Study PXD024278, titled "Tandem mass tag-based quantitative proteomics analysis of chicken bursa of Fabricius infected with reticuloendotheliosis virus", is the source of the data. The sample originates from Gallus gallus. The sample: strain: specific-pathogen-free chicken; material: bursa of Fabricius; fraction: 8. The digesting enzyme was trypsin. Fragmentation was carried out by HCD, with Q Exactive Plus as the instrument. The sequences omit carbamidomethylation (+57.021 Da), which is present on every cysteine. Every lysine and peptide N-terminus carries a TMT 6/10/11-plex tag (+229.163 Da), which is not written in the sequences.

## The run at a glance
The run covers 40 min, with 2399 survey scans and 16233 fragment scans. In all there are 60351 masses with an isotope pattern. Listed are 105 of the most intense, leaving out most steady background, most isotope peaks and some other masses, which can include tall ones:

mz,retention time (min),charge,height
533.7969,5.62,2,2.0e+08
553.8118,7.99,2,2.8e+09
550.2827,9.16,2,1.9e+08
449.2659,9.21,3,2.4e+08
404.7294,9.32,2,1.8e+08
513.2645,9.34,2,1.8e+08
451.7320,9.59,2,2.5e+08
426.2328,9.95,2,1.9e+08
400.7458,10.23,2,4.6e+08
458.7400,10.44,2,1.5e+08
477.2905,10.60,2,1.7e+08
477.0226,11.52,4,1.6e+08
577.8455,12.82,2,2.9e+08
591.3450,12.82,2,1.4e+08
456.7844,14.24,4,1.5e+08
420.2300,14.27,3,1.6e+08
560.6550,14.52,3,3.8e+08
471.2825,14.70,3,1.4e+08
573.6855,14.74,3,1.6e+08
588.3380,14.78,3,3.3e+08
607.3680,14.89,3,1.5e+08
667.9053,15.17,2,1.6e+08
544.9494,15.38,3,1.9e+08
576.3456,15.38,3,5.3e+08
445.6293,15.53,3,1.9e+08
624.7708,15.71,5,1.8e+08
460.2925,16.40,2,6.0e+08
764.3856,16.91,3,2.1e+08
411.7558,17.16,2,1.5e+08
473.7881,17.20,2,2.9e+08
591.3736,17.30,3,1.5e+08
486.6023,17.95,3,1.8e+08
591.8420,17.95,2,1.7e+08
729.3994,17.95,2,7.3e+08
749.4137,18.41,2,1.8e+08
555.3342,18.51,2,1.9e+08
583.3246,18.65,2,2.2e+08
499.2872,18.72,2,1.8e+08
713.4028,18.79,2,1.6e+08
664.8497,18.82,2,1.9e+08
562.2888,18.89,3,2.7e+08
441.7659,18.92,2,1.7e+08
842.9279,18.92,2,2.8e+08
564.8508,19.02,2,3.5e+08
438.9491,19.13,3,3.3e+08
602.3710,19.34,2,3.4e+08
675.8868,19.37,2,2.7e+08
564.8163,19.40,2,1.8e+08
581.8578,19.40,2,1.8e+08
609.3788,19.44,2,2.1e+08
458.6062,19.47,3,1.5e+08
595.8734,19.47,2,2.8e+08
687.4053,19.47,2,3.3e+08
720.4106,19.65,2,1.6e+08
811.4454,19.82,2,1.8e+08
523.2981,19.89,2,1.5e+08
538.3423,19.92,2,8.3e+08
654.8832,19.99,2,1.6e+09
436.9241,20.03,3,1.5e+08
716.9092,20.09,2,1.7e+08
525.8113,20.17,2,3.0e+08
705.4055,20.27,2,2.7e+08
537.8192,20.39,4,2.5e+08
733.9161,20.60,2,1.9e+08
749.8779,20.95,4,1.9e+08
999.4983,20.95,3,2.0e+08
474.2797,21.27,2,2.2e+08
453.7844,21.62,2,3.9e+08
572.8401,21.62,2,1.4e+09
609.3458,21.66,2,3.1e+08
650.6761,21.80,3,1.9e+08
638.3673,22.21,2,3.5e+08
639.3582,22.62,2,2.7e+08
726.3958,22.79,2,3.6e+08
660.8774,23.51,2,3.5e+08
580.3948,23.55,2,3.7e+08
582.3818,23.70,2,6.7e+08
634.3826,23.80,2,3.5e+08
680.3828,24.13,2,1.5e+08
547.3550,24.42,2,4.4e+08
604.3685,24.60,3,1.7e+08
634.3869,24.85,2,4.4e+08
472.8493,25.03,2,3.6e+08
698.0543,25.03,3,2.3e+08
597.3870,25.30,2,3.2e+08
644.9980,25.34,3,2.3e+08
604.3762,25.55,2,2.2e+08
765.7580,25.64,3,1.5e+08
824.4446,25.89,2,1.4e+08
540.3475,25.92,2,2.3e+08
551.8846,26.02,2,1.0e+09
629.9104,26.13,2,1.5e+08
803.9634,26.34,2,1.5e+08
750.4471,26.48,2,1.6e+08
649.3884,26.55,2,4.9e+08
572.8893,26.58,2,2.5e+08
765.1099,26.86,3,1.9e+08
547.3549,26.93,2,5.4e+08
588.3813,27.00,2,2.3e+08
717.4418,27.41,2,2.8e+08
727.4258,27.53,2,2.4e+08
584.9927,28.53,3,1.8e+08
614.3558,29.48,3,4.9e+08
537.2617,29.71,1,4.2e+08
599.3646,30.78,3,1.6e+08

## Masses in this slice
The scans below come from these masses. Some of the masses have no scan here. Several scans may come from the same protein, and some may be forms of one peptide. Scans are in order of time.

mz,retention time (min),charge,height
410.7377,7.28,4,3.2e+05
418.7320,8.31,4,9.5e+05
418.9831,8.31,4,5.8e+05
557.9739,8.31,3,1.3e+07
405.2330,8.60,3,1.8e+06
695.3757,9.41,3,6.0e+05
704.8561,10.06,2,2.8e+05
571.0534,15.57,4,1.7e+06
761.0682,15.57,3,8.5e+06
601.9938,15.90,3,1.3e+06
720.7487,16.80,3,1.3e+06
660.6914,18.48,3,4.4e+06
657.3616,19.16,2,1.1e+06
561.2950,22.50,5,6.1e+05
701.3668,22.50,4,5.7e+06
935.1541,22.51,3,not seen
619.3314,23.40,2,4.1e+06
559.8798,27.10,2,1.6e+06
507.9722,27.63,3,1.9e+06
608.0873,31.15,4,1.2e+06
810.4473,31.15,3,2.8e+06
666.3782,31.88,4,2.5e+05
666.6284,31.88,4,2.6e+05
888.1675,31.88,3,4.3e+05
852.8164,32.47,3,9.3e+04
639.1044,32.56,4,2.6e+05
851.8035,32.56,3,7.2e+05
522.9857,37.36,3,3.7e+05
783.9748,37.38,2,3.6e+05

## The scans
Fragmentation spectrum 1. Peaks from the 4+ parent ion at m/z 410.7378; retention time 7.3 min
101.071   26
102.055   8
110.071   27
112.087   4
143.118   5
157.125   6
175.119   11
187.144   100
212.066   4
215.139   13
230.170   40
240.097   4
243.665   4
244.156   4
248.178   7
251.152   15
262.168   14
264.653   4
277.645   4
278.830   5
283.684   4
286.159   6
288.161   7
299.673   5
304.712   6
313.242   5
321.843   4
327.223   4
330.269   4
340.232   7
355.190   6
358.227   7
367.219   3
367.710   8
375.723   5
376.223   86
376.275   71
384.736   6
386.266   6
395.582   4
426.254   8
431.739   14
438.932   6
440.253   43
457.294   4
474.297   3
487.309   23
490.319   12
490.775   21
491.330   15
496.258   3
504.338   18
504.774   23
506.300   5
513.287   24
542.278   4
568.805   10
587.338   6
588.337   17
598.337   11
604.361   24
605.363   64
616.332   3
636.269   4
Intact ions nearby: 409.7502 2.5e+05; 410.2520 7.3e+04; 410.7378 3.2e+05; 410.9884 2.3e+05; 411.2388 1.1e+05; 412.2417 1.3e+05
Peaks accounted for:
mz,ion
101.071,imm(Q)
102.055,imm(E)
110.071,imm(H)
112.087,imm(R-NH3)
230.170,tag ion
244.156,y2-NH3 2+
251.152,b4 3+
262.168,b2 2+
367.219,b4-H2O 2+
367.710,b4-NH3 2+
376.223,b4 2+
376.275,y1
386.266,b1
431.739,b5-NH3 2+
440.253,b5 2+
487.309,y2-NH3
496.258,b6-NH3 2+
504.338,y2
504.774,b6 2+
506.300,b2-NH3
568.805,b7 2+
Candidates, best first:
* RHLDQEQQK (0.99)

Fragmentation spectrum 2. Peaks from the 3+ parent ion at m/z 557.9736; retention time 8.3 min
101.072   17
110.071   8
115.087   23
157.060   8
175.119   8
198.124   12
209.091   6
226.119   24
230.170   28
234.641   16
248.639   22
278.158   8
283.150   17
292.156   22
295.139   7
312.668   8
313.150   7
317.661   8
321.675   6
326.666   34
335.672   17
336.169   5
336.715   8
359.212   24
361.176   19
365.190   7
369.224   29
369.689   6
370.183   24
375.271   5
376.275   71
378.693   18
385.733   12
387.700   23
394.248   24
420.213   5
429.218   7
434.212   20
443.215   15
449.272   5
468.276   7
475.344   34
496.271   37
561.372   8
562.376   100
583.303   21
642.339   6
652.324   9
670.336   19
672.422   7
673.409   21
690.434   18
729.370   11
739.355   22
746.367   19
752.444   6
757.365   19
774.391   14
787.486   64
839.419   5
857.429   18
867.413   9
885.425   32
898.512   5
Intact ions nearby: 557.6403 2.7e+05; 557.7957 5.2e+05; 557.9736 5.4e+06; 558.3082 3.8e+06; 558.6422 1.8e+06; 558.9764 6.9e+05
Peaks accounted for:
mz,ion
101.072,imm(Q)
110.071,imm(H)
198.124,internal-QP-CO
226.119,internal-QP
230.170,tag ion
248.639,b2 2+
283.150,b3-H2O 2+
292.156,b3 2+
295.139,internal-SQP-H2O
313.150,internal-SQP
326.666,b4-H2O 2+
335.672,b4 2+
336.715,y4-H2O 2+
359.212,b1
370.183,b5-H2O 2+
376.275,y1
385.733,y5-NH3 2+
394.248,y5 2+
434.212,b6-H2O 2+
443.215,b6 2+
449.272,y6-H2O 2+
468.276,a2
475.344,y2
496.271,b2
562.376,y3
583.303,b3
642.339,a4
652.324,b4-H2O
670.336,b4
672.422,y4-H2O
673.409,y4-NH3
690.434,y4
729.370,a5
739.355,b5-H2O
757.365,b5
787.486,y5
857.429,a6
867.413,b6-H2O
885.425,b6
898.512,y6-NH3
Candidates, best first:
* EHSSSQPQSVK (0.99)

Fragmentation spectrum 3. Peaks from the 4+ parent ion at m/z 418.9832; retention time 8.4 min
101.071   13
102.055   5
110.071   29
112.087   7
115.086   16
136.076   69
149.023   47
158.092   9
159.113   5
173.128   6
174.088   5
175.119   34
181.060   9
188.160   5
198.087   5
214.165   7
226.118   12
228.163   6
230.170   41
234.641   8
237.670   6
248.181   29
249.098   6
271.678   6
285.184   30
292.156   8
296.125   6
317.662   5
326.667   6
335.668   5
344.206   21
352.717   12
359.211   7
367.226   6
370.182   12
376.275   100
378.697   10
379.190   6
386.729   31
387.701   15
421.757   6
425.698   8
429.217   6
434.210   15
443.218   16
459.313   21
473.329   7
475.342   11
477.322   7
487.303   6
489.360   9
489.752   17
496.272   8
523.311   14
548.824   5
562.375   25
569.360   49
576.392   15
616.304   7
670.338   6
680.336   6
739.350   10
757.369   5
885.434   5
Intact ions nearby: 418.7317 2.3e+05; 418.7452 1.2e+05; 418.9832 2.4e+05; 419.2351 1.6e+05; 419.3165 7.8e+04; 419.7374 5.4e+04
Peaks accounted for:
mz,ion
101.071,imm(Q)
102.055,imm(E)
110.071,imm(H)
230.170,tag ion
292.156,b3 2+
326.667,b4-H2O 2+
335.668,b4 2+
359.211,b1
370.182,b5-H2O 2+
376.275,y1
379.190,b5 2+
434.210,b6-H2O 2+
443.218,b6 2+
475.342,y2
496.272,b2
562.375,y3
670.338,b4
739.350,b5-H2O
757.369,b5
885.434,b6
Candidates, best first:
* EHSSSQPQSVK picked at isotope +1 (0.99)

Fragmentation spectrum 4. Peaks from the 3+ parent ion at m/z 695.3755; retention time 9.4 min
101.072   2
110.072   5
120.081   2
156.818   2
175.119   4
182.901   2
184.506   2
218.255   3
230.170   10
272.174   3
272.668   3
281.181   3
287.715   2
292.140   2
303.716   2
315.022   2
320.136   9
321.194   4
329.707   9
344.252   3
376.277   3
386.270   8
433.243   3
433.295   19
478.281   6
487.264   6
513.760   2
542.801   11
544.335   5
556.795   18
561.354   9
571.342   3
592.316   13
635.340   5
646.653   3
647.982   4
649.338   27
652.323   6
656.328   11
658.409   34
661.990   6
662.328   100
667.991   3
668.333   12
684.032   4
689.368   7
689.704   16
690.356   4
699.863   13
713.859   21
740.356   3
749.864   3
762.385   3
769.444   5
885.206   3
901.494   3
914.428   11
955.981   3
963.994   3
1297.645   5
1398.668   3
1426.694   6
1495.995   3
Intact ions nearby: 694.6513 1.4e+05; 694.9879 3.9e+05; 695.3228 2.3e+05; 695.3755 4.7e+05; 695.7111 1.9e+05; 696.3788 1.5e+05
Peaks accounted for:
mz,ion
101.072,imm(Q)
230.170,tag ion
272.668,y3-NH3 2+
281.181,y3 2+
321.194,y4-NH3 2+
329.707,y4 2+
376.277,y1
386.270,b1
433.295,y2
544.335,y3-NH3
556.795,b8 2+
561.354,y3
592.316,b9 2+
649.338,b10 2+
658.409,y4
689.368,parent-H2O 3+
689.704,parent-NH3 3+
713.859,b11 2+
762.385,b12 2+
769.444,y5-H2O
901.494,y6
1426.694,b11
Candidates, best first:
* RPPSTSQEANEPQGK (0.99)

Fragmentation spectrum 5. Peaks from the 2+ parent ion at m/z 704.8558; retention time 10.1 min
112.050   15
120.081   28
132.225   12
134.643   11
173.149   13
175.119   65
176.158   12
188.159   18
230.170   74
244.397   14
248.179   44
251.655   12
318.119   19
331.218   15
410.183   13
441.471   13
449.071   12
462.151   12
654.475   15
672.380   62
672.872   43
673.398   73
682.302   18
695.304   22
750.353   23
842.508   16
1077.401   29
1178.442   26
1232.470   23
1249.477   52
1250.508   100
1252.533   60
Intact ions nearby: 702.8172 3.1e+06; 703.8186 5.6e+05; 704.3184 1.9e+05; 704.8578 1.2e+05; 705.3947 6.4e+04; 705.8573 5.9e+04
Peaks accounted for: none
Candidates, best first: unassigned

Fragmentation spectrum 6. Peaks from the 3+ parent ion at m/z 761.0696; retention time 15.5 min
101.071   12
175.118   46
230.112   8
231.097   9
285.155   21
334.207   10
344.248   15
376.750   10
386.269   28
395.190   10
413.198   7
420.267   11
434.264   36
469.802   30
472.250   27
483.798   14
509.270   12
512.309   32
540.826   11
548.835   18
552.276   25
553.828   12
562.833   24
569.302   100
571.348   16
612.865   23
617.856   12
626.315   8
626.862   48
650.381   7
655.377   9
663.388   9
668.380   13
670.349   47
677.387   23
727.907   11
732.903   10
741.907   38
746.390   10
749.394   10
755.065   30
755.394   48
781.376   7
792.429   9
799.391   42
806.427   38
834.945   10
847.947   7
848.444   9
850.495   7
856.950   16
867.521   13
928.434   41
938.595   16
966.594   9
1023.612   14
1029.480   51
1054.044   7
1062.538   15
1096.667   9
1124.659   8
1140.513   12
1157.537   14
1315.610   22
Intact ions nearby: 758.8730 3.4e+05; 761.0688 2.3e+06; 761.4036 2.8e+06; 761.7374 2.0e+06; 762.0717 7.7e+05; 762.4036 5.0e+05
Peaks accounted for:
mz,ion
101.071,imm(Q)
175.118,y1
230.112,internal-TQ
231.097,internal-TE
285.155,y5 2+
334.207,b4 2+
386.269,b1
395.190,internal-PPAE
434.264,b6 2+
472.250,y4
483.798,b7 2+
512.309,b8 2+
552.276,y5-NH3
553.828,b9-H2O 2+
562.833,b9 2+
569.302,y5
617.856,b10-H2O 2+
626.862,b10 2+
650.381,b4-NH3
668.380,b11-H2O 2+
670.349,y6
677.387,b11 2+
732.903,b12-H2O 2+
741.907,b12 2+
755.065,parent-H2O 3+
755.394,parent-NH3 3+
781.376,y7-H2O
799.391,y7
806.427,b13 2+
847.947,b14-H2O 2+
848.444,b14-NH3 2+
850.495,b6-NH3
856.950,b14 2+
867.521,b6
928.434,y8
938.595,a7
966.594,b7
1023.612,b8
1029.480,y9
1054.044,b18 2+
1096.667,a9
1124.659,b9
1140.513,y10-NH3
1157.537,y10
1315.610,y12
Candidates, best first:
* RPPSISVGTQTEETPPAER (0.99)

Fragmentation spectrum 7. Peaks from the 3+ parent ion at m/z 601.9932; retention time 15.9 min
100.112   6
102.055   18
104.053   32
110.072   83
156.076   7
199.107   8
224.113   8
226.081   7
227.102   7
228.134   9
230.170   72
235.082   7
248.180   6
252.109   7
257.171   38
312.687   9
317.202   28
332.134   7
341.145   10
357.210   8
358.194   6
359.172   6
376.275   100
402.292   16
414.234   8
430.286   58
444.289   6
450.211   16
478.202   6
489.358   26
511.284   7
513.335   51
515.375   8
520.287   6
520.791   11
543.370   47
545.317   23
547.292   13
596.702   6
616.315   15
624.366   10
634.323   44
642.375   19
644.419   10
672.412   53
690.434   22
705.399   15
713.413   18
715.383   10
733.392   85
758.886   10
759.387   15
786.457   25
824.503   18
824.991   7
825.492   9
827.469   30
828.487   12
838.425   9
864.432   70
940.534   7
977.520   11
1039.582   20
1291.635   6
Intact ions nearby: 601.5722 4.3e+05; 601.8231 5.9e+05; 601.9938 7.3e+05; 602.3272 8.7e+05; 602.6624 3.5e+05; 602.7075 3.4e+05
Peaks accounted for:
mz,ion
102.055,imm(E)
104.053,imm(M)
110.072,imm(H)
228.134,internal-IN
230.170,tag ion
257.171,y2 2+
312.687,y3-H2O 2+
357.210,y4 2+
359.172,internal-MIN
376.275,y1
414.234,y5 2+
513.335,y2
547.292,b3
616.315,b4-H2O
624.366,y3-H2O
634.323,b4
642.375,y3
705.399,a5
713.413,y4
715.383,b5-H2O
733.392,b5
864.432,b6
940.534,y6
977.520,b7
1291.635,b10
Candidates, best first:
* TSESVMINAEHK (0.98)
Probable second peptide in the scan: SILENTPENHPDHSNLK [z=4] - b2 430.286, y2 489.358, b3 543.370, b4 672.412, y4 690.434, b5 786.457

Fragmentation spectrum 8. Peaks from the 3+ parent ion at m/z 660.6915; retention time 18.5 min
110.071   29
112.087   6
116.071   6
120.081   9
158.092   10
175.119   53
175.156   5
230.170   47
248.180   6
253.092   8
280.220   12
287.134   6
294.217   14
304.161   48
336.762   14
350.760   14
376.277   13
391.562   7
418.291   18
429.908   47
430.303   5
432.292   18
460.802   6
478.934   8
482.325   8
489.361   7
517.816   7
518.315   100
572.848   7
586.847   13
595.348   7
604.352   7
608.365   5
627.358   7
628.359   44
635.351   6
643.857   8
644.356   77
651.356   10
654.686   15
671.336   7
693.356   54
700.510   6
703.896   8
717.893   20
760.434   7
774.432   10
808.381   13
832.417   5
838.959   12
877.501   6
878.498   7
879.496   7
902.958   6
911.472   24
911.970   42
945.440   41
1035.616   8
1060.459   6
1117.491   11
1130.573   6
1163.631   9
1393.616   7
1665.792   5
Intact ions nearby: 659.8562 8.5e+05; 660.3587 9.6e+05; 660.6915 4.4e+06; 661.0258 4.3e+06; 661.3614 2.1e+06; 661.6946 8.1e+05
Peaks accounted for:
mz,ion
110.071,imm(H)
112.087,imm(R-NH3)
120.081,imm(F)
158.092,y1-NH3
175.119,y1
230.170,tag ion
253.092,internal-DH
287.134,y2-NH3
294.217,b1 2+
304.161,y2
350.760,b2 2+
432.292,b3 2+
460.802,b4 2+
518.315,b5 2+
586.847,b6 2+
635.351,b7-H2O 2+
644.356,b7 2+
654.686,parent-H2O 3+
693.356,y5
700.510,b2
717.893,b8 2+
774.432,b9 2+
808.381,y6
838.959,b10 2+
945.440,y7
1035.616,b5
1060.459,y8
1117.491,y9
Candidates, best first:
* KLYGDHDFLEER (0.99)

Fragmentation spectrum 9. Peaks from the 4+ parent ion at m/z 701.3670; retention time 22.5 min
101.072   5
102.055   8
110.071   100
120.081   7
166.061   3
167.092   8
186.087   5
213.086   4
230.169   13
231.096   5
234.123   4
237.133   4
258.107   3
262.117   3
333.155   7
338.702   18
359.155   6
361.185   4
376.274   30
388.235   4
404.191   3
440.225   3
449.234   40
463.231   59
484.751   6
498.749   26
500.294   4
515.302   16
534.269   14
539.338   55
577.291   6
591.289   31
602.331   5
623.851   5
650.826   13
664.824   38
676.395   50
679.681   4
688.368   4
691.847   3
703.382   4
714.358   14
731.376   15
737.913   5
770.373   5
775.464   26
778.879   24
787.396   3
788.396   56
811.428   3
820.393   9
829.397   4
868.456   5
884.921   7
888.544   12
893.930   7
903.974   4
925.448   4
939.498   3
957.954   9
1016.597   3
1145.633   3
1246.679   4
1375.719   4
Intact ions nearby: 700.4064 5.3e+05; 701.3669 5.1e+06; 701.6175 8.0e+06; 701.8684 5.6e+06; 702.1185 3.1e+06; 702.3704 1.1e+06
Peaks accounted for:
mz,ion
101.072,imm(Q)
102.055,imm(E)
110.071,imm(H)
120.081,imm(F)
186.087,internal-AN
213.086,internal-ET-H2O
230.169,tag ion
231.096,internal-ET
234.123,internal-NF-CO
237.133,internal-VH
258.107,internal-EQ
262.117,internal-NF
333.155,internal-ANF
338.702,y3 2+
359.155,internal-TEQ
361.185,internal-NFV
376.274,y1
388.235,y4 2+
404.191,internal-AANF
463.231,b7 2+
498.749,b8 2+
500.294,y6-NH3 2+
515.302,b3
534.269,b9 2+
539.338,y2
591.289,b10 2+
602.331,b4
623.851,y8 2+
664.824,b11 2+
676.395,y3
688.368,y9 2+
703.382,a5
714.358,b12 2+
731.376,b5
737.913,y10 2+
775.464,y4
778.879,b13 2+
788.396,b6
820.393,b14-H2O 2+
829.397,b14 2+
868.456,y12 2+
884.921,b15-H2O 2+
888.544,y5
893.930,b15 2+
903.974,y13 2+
925.448,b7
939.498,y14 2+
957.954,b16 2+
1016.597,y6
1145.633,y7
1246.679,y8
1375.719,y9
Candidates, best first:
* GIDSEGHAANFVETEQIVHYK (0.99)

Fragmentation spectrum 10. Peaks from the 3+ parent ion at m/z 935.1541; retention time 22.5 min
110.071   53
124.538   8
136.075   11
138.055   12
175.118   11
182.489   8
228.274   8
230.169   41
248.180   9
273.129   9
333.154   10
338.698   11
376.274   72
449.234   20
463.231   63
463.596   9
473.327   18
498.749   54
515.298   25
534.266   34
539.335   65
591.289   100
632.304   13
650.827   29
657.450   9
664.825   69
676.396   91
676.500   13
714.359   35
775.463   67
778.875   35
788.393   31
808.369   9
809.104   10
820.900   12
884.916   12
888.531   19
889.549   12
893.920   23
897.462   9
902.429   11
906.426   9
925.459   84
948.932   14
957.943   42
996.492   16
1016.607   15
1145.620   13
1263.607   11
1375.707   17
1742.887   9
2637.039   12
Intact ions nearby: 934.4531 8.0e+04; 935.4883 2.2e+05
Peaks accounted for:
mz,ion
110.071,imm(H)
136.075,imm(Y)
230.169,tag ion
333.154,internal-ANF
338.698,y3 2+
376.274,y1
463.231,b7 2+
498.749,b8 2+
515.298,b3
534.266,b9 2+
539.335,y2
591.289,b10 2+
664.825,b11 2+
676.396,y3
714.359,b12 2+
775.463,y4
778.875,b13 2+
788.393,b6
820.900,b14-NH3 2+
884.916,b15-H2O 2+
893.920,b15 2+
897.462,a7
925.459,b7
948.932,b16-H2O 2+
957.943,b16 2+
996.492,b8
1016.607,y6
Candidates, best first:
* GIDSEGHAANFVETEQIVHYK picked at isotope +1 (0.99)

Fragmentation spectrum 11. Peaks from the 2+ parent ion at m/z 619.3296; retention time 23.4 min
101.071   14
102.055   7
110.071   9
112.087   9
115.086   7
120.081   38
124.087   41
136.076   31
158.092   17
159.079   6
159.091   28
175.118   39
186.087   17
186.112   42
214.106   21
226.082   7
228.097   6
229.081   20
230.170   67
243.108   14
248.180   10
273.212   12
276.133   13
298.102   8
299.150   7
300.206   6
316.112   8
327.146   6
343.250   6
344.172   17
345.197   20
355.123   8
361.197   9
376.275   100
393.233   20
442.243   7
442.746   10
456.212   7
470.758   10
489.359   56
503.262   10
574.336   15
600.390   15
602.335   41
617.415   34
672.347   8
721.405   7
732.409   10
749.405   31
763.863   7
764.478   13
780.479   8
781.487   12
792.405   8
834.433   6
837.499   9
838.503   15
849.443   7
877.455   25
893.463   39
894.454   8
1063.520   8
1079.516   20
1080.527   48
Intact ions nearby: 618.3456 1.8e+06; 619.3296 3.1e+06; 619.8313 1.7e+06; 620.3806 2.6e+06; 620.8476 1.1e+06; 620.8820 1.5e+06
Peaks accounted for:
mz,ion
101.071,imm(Q)
112.087,imm(R-NH3)
120.081,imm(F)
158.092,y1-NH3
159.091,imm(W)
175.118,y1
230.170,tag ion
344.172,y2-NH3
345.197,b1
361.197,y2
503.262,b3
574.336,a4
602.335,b4
721.405,a5
749.405,b5
792.405,y6
877.455,b6
893.463,y7
1063.520,b7
Candidates, best first:
* DTGVFQWR (0.99)

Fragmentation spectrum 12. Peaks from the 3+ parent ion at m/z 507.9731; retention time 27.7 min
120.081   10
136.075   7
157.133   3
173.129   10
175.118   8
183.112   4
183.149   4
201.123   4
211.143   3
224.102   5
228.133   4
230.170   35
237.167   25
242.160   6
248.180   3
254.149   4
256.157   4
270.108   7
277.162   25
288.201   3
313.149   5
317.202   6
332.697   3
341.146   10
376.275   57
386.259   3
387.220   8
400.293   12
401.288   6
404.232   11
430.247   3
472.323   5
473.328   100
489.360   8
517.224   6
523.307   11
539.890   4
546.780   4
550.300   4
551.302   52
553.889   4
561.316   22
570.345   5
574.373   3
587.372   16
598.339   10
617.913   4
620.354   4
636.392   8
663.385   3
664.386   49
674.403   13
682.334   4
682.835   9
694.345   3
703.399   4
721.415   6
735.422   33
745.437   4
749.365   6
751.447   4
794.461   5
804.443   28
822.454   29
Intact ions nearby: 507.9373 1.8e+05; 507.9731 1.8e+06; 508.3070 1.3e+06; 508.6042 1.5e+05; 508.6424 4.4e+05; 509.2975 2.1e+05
Peaks accounted for:
mz,ion
120.081,imm(F)
173.129,internal-SL-CO
183.112,internal-SL-H2O
201.123,internal-SL
228.133,internal-LN
230.170,tag ion
237.167,y2 2+
317.202,b1
376.275,y1
404.232,b2
473.328,y2
523.307,a3
551.302,b3
570.345,y3-NH3
587.372,y3
636.392,a4
664.386,b4
735.422,b5
794.461,a6
804.443,b6-H2O
822.454,b6
Candidates, best first:
* SSFLASLNPK (0.99)

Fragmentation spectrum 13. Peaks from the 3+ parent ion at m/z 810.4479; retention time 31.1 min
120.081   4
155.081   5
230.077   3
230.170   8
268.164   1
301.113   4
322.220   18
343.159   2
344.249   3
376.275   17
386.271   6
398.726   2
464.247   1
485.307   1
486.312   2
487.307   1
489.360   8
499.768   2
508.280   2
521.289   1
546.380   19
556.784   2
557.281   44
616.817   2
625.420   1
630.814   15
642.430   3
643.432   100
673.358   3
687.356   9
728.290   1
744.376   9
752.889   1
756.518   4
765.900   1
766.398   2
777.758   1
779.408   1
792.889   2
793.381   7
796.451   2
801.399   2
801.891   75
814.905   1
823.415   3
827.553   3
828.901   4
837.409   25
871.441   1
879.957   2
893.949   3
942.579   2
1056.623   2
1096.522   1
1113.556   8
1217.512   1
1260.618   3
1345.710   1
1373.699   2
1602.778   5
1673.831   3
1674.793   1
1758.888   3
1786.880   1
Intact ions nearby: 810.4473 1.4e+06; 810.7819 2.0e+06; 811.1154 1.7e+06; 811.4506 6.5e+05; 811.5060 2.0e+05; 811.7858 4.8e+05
Peaks accounted for:
mz,ion
120.081,imm(F)
155.081,internal-PG
230.077,internal-ND
230.170,tag ion
268.164,internal-IPG
301.113,internal-NDA
322.220,y4 2+
343.159,internal-LND
376.275,y1
386.271,b1
398.726,b5 2+
464.247,b6 2+
489.360,y2
499.768,b7 2+
546.380,y3
557.281,b8 2+
625.420,y4-H2O
630.814,b9 2+
643.432,y4
687.356,b10 2+
744.376,b11 2+
756.518,y5
792.889,b12-H2O 2+
793.381,b12-NH3 2+
796.451,b5
801.891,b12 2+
827.553,y6
828.901,b13-NH3 2+
837.409,b13 2+
893.949,b14 2+
942.579,y7
1056.623,y8
1096.522,b8-NH3
1113.556,b8
1260.618,b9
1345.710,a10
1373.699,b10
1602.778,b12
1673.831,b13
1786.880,b14
Candidates, best first:
* RPPSEMADFLNDAIPGLK (0.99)

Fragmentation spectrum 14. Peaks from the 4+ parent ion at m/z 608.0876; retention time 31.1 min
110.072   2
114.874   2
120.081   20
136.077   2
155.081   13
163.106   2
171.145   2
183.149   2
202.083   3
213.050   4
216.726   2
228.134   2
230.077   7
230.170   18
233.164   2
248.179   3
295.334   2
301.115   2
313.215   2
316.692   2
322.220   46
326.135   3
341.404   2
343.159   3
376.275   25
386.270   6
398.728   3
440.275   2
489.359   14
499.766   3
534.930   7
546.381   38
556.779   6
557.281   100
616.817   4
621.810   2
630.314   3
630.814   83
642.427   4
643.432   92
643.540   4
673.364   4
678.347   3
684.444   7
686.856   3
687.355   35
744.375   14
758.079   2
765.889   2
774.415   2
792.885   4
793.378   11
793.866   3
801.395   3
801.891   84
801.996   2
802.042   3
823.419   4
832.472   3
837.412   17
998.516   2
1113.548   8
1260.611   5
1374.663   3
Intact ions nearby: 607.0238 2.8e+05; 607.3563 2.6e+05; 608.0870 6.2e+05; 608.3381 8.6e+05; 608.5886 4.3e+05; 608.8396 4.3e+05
The same neutral mass as scan 13, at another charge and at about the same time. The peaks in common include that scan's b11 2+, b12 2+, b13 2+, y1, y2, y3, y4 and y4 2+.
Peaks accounted for:
mz,ion
120.081,imm(F)
155.081,internal-PG
202.083,internal-ND-CO
228.134,internal-LN
230.077,internal-ND
230.170,tag ion
301.115,internal-NDA
322.220,y4 2+
343.159,internal-LND
376.275,y1
386.270,b1
398.728,b5 2+
489.359,y2
499.766,b7 2+
546.381,y3
557.281,b8 2+
621.810,b9-H2O 2+
630.814,b9 2+
643.432,y4
678.347,b10-H2O 2+
687.355,b10 2+
744.375,b11 2+
792.885,b12-H2O 2+
793.378,b12-NH3 2+
801.891,b12 2+
837.412,b13 2+
1113.548,b8
1260.611,b9
Candidates, best first:
* RPPSEMADFLNDAIPGLK (0.99)

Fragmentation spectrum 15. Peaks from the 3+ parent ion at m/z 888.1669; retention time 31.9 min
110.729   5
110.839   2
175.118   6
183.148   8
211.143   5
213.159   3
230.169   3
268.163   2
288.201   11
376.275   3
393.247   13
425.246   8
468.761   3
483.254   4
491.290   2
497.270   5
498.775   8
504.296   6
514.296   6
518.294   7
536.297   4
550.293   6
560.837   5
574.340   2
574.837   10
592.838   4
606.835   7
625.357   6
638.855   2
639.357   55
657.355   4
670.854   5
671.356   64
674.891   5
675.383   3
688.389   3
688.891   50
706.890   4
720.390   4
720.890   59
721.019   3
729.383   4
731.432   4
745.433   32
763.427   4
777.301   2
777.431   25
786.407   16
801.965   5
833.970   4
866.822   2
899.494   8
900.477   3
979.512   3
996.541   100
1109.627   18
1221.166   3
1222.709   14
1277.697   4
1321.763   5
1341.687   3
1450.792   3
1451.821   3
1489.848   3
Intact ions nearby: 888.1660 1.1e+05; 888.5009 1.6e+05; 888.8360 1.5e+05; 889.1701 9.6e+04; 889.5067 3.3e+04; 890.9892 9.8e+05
Peaks accounted for:
mz,ion
175.118,y1
183.148,internal-LP-CO
211.143,internal-LP
213.159,internal-VL
230.169,tag ion
268.163,internal-PLG
288.201,y2
425.246,b3 2+
468.761,b4 2+
483.254,internal-PLGSQ
497.270,y4-NH3
498.775,y9 2+
514.296,y4
550.293,b5 2+
606.835,b6 2+
671.356,b7 2+
720.890,b8 2+
729.383,y6
777.431,b9 2+
786.407,y7
833.970,b10 2+
899.494,y8
979.512,y9-NH3
996.541,y9
1109.627,y10
1222.709,y11
1489.848,b9-CH4SO
Candidates, best first:
* M[Oxidation]KDSYLEVLLPLGSQPEIR (0.99)

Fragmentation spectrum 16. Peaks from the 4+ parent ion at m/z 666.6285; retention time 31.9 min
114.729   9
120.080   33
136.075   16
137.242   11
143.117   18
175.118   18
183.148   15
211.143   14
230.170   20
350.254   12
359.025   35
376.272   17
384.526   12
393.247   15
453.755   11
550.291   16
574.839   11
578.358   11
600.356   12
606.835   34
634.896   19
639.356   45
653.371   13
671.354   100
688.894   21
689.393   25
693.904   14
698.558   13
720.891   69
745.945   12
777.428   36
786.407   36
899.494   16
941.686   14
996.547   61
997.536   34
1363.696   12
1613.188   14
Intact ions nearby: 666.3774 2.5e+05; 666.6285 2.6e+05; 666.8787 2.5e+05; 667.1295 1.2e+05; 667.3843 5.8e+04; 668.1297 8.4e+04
Peaks accounted for:
mz,ion
136.075,imm(Y)
175.118,y1
183.148,internal-LP-CO
211.143,internal-LP
230.170,tag ion
550.291,b5 2+
606.835,b6 2+
671.354,b7 2+
720.891,b8 2+
777.428,b9 2+
786.407,y7
899.494,y8
996.547,y9
Candidates, best first:
* M[Oxidation]KDSYLEVLLPLGSQPEIR picked at isotope +1 (0.99)

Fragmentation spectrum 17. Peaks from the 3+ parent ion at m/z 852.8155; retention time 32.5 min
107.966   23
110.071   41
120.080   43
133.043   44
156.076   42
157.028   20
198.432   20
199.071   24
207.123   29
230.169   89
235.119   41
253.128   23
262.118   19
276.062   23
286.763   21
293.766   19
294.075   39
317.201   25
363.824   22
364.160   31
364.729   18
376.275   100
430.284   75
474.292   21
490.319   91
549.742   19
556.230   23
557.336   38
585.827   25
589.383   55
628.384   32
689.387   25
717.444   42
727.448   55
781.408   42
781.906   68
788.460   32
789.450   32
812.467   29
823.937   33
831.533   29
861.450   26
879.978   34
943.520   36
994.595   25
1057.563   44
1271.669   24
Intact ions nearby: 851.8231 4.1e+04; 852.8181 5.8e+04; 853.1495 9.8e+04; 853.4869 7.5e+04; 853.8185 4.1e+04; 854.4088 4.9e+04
Peaks accounted for:
mz,ion
120.080,imm(F)
230.169,tag ion
317.201,b1
376.275,y1
430.284,b2
490.319,y2
589.383,y3
628.384,b4
717.444,y4
727.448,b5
861.450,y12-H2O 2+
943.520,b7
1057.563,b8
Candidates, best first:
* SIPTVSENLENFYLQVNK picked at isotope +3 (0.80)
* SIPTVSENLEN[Deamidated]FYLQVNK picked at isotope +2 (0.05)
The extra dalton could be deamidation or an isotope peak.

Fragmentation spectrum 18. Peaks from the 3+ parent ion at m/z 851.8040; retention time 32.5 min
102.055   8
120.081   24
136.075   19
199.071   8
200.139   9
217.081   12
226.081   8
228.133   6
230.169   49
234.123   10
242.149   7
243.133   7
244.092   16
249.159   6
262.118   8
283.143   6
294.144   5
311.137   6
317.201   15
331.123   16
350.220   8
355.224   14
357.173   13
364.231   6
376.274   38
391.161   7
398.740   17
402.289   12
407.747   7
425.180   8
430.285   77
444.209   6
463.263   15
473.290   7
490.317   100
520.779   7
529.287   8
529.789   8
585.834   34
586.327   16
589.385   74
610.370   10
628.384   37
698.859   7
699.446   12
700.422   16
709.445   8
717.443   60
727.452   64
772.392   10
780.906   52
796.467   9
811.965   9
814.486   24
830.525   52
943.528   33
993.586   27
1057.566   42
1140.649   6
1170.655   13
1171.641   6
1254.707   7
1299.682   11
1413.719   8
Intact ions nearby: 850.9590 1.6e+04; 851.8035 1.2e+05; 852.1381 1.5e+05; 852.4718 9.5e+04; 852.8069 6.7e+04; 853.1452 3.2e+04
Peaks accounted for:
mz,ion
102.055,imm(E)
120.081,imm(F)
136.075,imm(Y)
199.071,internal-SE-H2O
200.139,internal-NL-CO
217.081,internal-SE
226.081,internal-EN-H2O
228.133,internal-NL
230.169,tag ion
234.123,internal-NF-CO
242.149,internal-LQ
243.133,internal-LE
244.092,internal-EN
262.118,internal-NF
283.143,internal-FY-CO
311.137,internal-FY
317.201,b1
331.123,internal-SEN
357.173,internal-ENL
376.274,y1
391.161,internal-ENF
402.289,a2
425.180,internal-NFY
430.285,b2
444.209,internal-SENL
473.290,y2-NH3
490.317,y2
589.385,y3
610.370,b4-H2O
628.384,b4
700.422,y4-NH3
709.445,b5-H2O
717.443,y4
727.452,b5
796.467,b6-H2O
814.486,b6
830.525,y5
943.528,b7
993.586,y6
1057.566,b8
1140.649,y7
1170.655,b9
1254.707,y8
1299.682,b10
Candidates, best first:
* SIPTVSENLENFYLQVNK (0.99)

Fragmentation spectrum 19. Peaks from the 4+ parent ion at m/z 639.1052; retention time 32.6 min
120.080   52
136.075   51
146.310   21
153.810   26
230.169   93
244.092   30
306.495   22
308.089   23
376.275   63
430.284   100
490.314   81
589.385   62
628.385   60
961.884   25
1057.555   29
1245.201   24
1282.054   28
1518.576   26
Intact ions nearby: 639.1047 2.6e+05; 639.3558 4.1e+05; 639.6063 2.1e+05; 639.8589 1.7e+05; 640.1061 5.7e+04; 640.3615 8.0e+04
The same neutral mass as scan 18, at another charge and at about the same time. Recurring here: scan 18's b2, b4, y1, y2 and y3.
Peaks accounted for:
mz,ion
120.080,imm(F)
136.075,imm(Y)
230.169,tag ion
244.092,internal-EN
376.275,y1
430.284,b2
490.314,y2
589.385,y3
628.385,b4
Candidates, best first:
* SIPTVSENLENFYLQVNK (0.90)

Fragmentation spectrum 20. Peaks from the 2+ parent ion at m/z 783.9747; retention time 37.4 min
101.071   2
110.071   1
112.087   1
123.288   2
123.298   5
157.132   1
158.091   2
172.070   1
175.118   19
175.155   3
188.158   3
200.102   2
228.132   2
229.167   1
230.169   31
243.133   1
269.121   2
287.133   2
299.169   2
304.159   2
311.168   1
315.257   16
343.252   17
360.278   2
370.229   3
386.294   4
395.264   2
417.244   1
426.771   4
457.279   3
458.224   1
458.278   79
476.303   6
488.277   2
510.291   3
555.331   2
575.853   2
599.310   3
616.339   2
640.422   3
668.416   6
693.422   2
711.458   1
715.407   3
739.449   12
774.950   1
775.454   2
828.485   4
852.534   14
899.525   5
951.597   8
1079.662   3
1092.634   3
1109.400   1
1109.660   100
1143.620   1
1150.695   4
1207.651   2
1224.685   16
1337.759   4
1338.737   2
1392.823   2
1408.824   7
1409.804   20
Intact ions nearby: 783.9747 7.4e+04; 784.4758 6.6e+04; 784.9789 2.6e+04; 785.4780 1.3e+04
Peaks accounted for:
mz,ion
101.071,imm(Q)
112.087,imm(R-NH3)
158.091,y1-NH3
175.118,y1
200.102,internal-QA
228.132,internal-VQ
230.169,tag ion
243.133,internal-IE
287.133,y2-NH3
299.169,internal-VQA
304.159,y2
315.257,a1
343.252,b1
395.264,internal-PLAL
417.244,y3
458.278,b2
488.277,y4
555.331,b3
599.310,y5-NH3
616.339,y5
640.422,a4
668.416,b4
711.458,a5
715.407,y6
739.449,b5
775.454,parent-NH3 2+
828.485,y7
852.534,b6
899.525,y8
951.597,b7
1079.662,b8
1092.634,y10-NH3
1109.660,y10
1150.695,b9
1207.651,y11-NH3
1224.685,y11
1392.823,b11
Candidates, best first:
* IDPLALVQAIER (0.99)

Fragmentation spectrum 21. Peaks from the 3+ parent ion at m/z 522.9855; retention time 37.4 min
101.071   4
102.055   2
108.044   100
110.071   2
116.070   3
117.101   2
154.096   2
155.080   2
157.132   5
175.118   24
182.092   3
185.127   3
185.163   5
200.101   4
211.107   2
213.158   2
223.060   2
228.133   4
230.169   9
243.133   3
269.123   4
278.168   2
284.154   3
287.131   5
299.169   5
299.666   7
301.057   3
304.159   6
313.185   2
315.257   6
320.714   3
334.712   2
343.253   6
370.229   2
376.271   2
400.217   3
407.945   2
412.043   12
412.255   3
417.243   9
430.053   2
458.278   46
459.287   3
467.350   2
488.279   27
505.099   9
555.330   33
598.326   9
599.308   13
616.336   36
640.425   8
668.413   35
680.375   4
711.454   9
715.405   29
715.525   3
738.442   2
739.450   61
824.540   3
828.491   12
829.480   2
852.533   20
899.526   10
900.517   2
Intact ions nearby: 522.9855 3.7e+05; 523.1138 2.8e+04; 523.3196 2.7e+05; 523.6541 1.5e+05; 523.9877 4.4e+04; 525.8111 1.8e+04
The same neutral mass as scan 20, in a different charge state and at about the same time. Shared peaks include scan 20's y1, y2, y3, y4, y5, y6, y7 and y8.
Peaks accounted for:
mz,ion
101.071,imm(Q)
102.055,imm(E)
157.132,internal-LA-CO
175.118,y1
185.127,internal-LA
185.163,internal-LV-CO
200.101,internal-QA
213.158,internal-LV
228.133,internal-VQ
230.169,tag ion
243.133,internal-IE
287.131,y2-NH3
299.169,internal-VQA
299.666,y5-H2O 2+
304.159,y2
313.185,internal-QAI
315.257,a1
343.253,b1
400.217,y3-NH3
412.255,internal-ALVQ
417.243,y3
458.278,b2
488.279,y4
555.330,b3
598.326,y5-H2O
599.308,y5-NH3
616.336,y5
668.413,b4
711.454,a5
715.405,y6
739.450,b5
824.540,a6
828.491,y7
852.533,b6
899.526,y8
Candidates, best first:
* IDPLALVQAIER (0.99)

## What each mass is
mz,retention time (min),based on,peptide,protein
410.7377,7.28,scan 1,RHLDQEQQK,TRIP12
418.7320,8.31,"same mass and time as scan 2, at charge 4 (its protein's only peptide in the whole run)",EHSSSQPQSVK,TRAM (rests on one peptide)
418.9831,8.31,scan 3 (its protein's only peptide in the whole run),EHSSSQPQSVK picked at isotope +1,TRAM (rests on one peptide)
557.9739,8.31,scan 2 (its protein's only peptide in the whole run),EHSSSQPQSVK,TRAM (rests on one peptide)
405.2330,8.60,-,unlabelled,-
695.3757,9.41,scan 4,RPPSTSQEANEPQGK,PHACTR4
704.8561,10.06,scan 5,unlabelled,-
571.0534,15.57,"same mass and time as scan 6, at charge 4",RPPSISVGTQTEETPPAER,EML3
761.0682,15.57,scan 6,RPPSISVGTQTEETPPAER,EML3
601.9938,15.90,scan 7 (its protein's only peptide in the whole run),TSESVMINAEHK,SCAF11 (rests on one peptide)
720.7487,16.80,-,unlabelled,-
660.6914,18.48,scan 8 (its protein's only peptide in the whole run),KLYGDHDFLEER,CTPS1 (rests on one peptide)
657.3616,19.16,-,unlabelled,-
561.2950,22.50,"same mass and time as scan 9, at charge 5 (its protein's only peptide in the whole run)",GIDSEGHAANFVETEQIVHYK,SACM1L (rests on one peptide)
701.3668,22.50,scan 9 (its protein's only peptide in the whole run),GIDSEGHAANFVETEQIVHYK,SACM1L (rests on one peptide)
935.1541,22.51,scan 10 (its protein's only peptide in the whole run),GIDSEGHAANFVETEQIVHYK picked at isotope +1,SACM1L (rests on one peptide)
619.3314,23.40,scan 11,DTGVFQWR,EML3
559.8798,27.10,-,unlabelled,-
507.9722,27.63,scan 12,SSFLASLNPK,TRIP12
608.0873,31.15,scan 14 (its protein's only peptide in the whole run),RPPSEMADFLNDAIPGLK,TBC1D15 (rests on one peptide)
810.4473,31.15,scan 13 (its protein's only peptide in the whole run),RPPSEMADFLNDAIPGLK,TBC1D15 (rests on one peptide)
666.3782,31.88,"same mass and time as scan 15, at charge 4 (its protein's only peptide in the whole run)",M[Oxidation]KDSYLEVLLPLGSQPEIR,ACOT9 (rests on one peptide)
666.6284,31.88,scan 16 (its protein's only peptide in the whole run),M[Oxidation]KDSYLEVLLPLGSQPEIR picked at isotope +1,ACOT9 (rests on one peptide)
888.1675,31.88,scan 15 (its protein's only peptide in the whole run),M[Oxidation]KDSYLEVLLPLGSQPEIR,ACOT9 (rests on one peptide)
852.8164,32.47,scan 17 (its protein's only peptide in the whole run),SIPTVSENLENFYLQVNK picked at isotope +3 (uncertain),LUM (rests on one peptide)
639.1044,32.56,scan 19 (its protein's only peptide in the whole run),SIPTVSENLENFYLQVNK,LUM (rests on one peptide)
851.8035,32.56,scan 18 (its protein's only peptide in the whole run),SIPTVSENLENFYLQVNK,LUM (rests on one peptide)
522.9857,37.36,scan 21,IDPLALVQAIER,TRIP12
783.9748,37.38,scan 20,IDPLALVQAIER,TRIP12

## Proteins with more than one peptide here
- Scans 1, 12, 20 and 21: 3 peptides of E3 ubiquitin-protein ligase (TRIP12, A0A8V0ZV74). These scans cover residues 154-162, 1112-1121 and 1362-1373 of its 2065 residues.
- Scans 6 and 11: 2 peptides of EMAP like 3 (EML3, A0A8V0XCG9). These scans cover residues 23-41 and 979-986 of its 996 residues.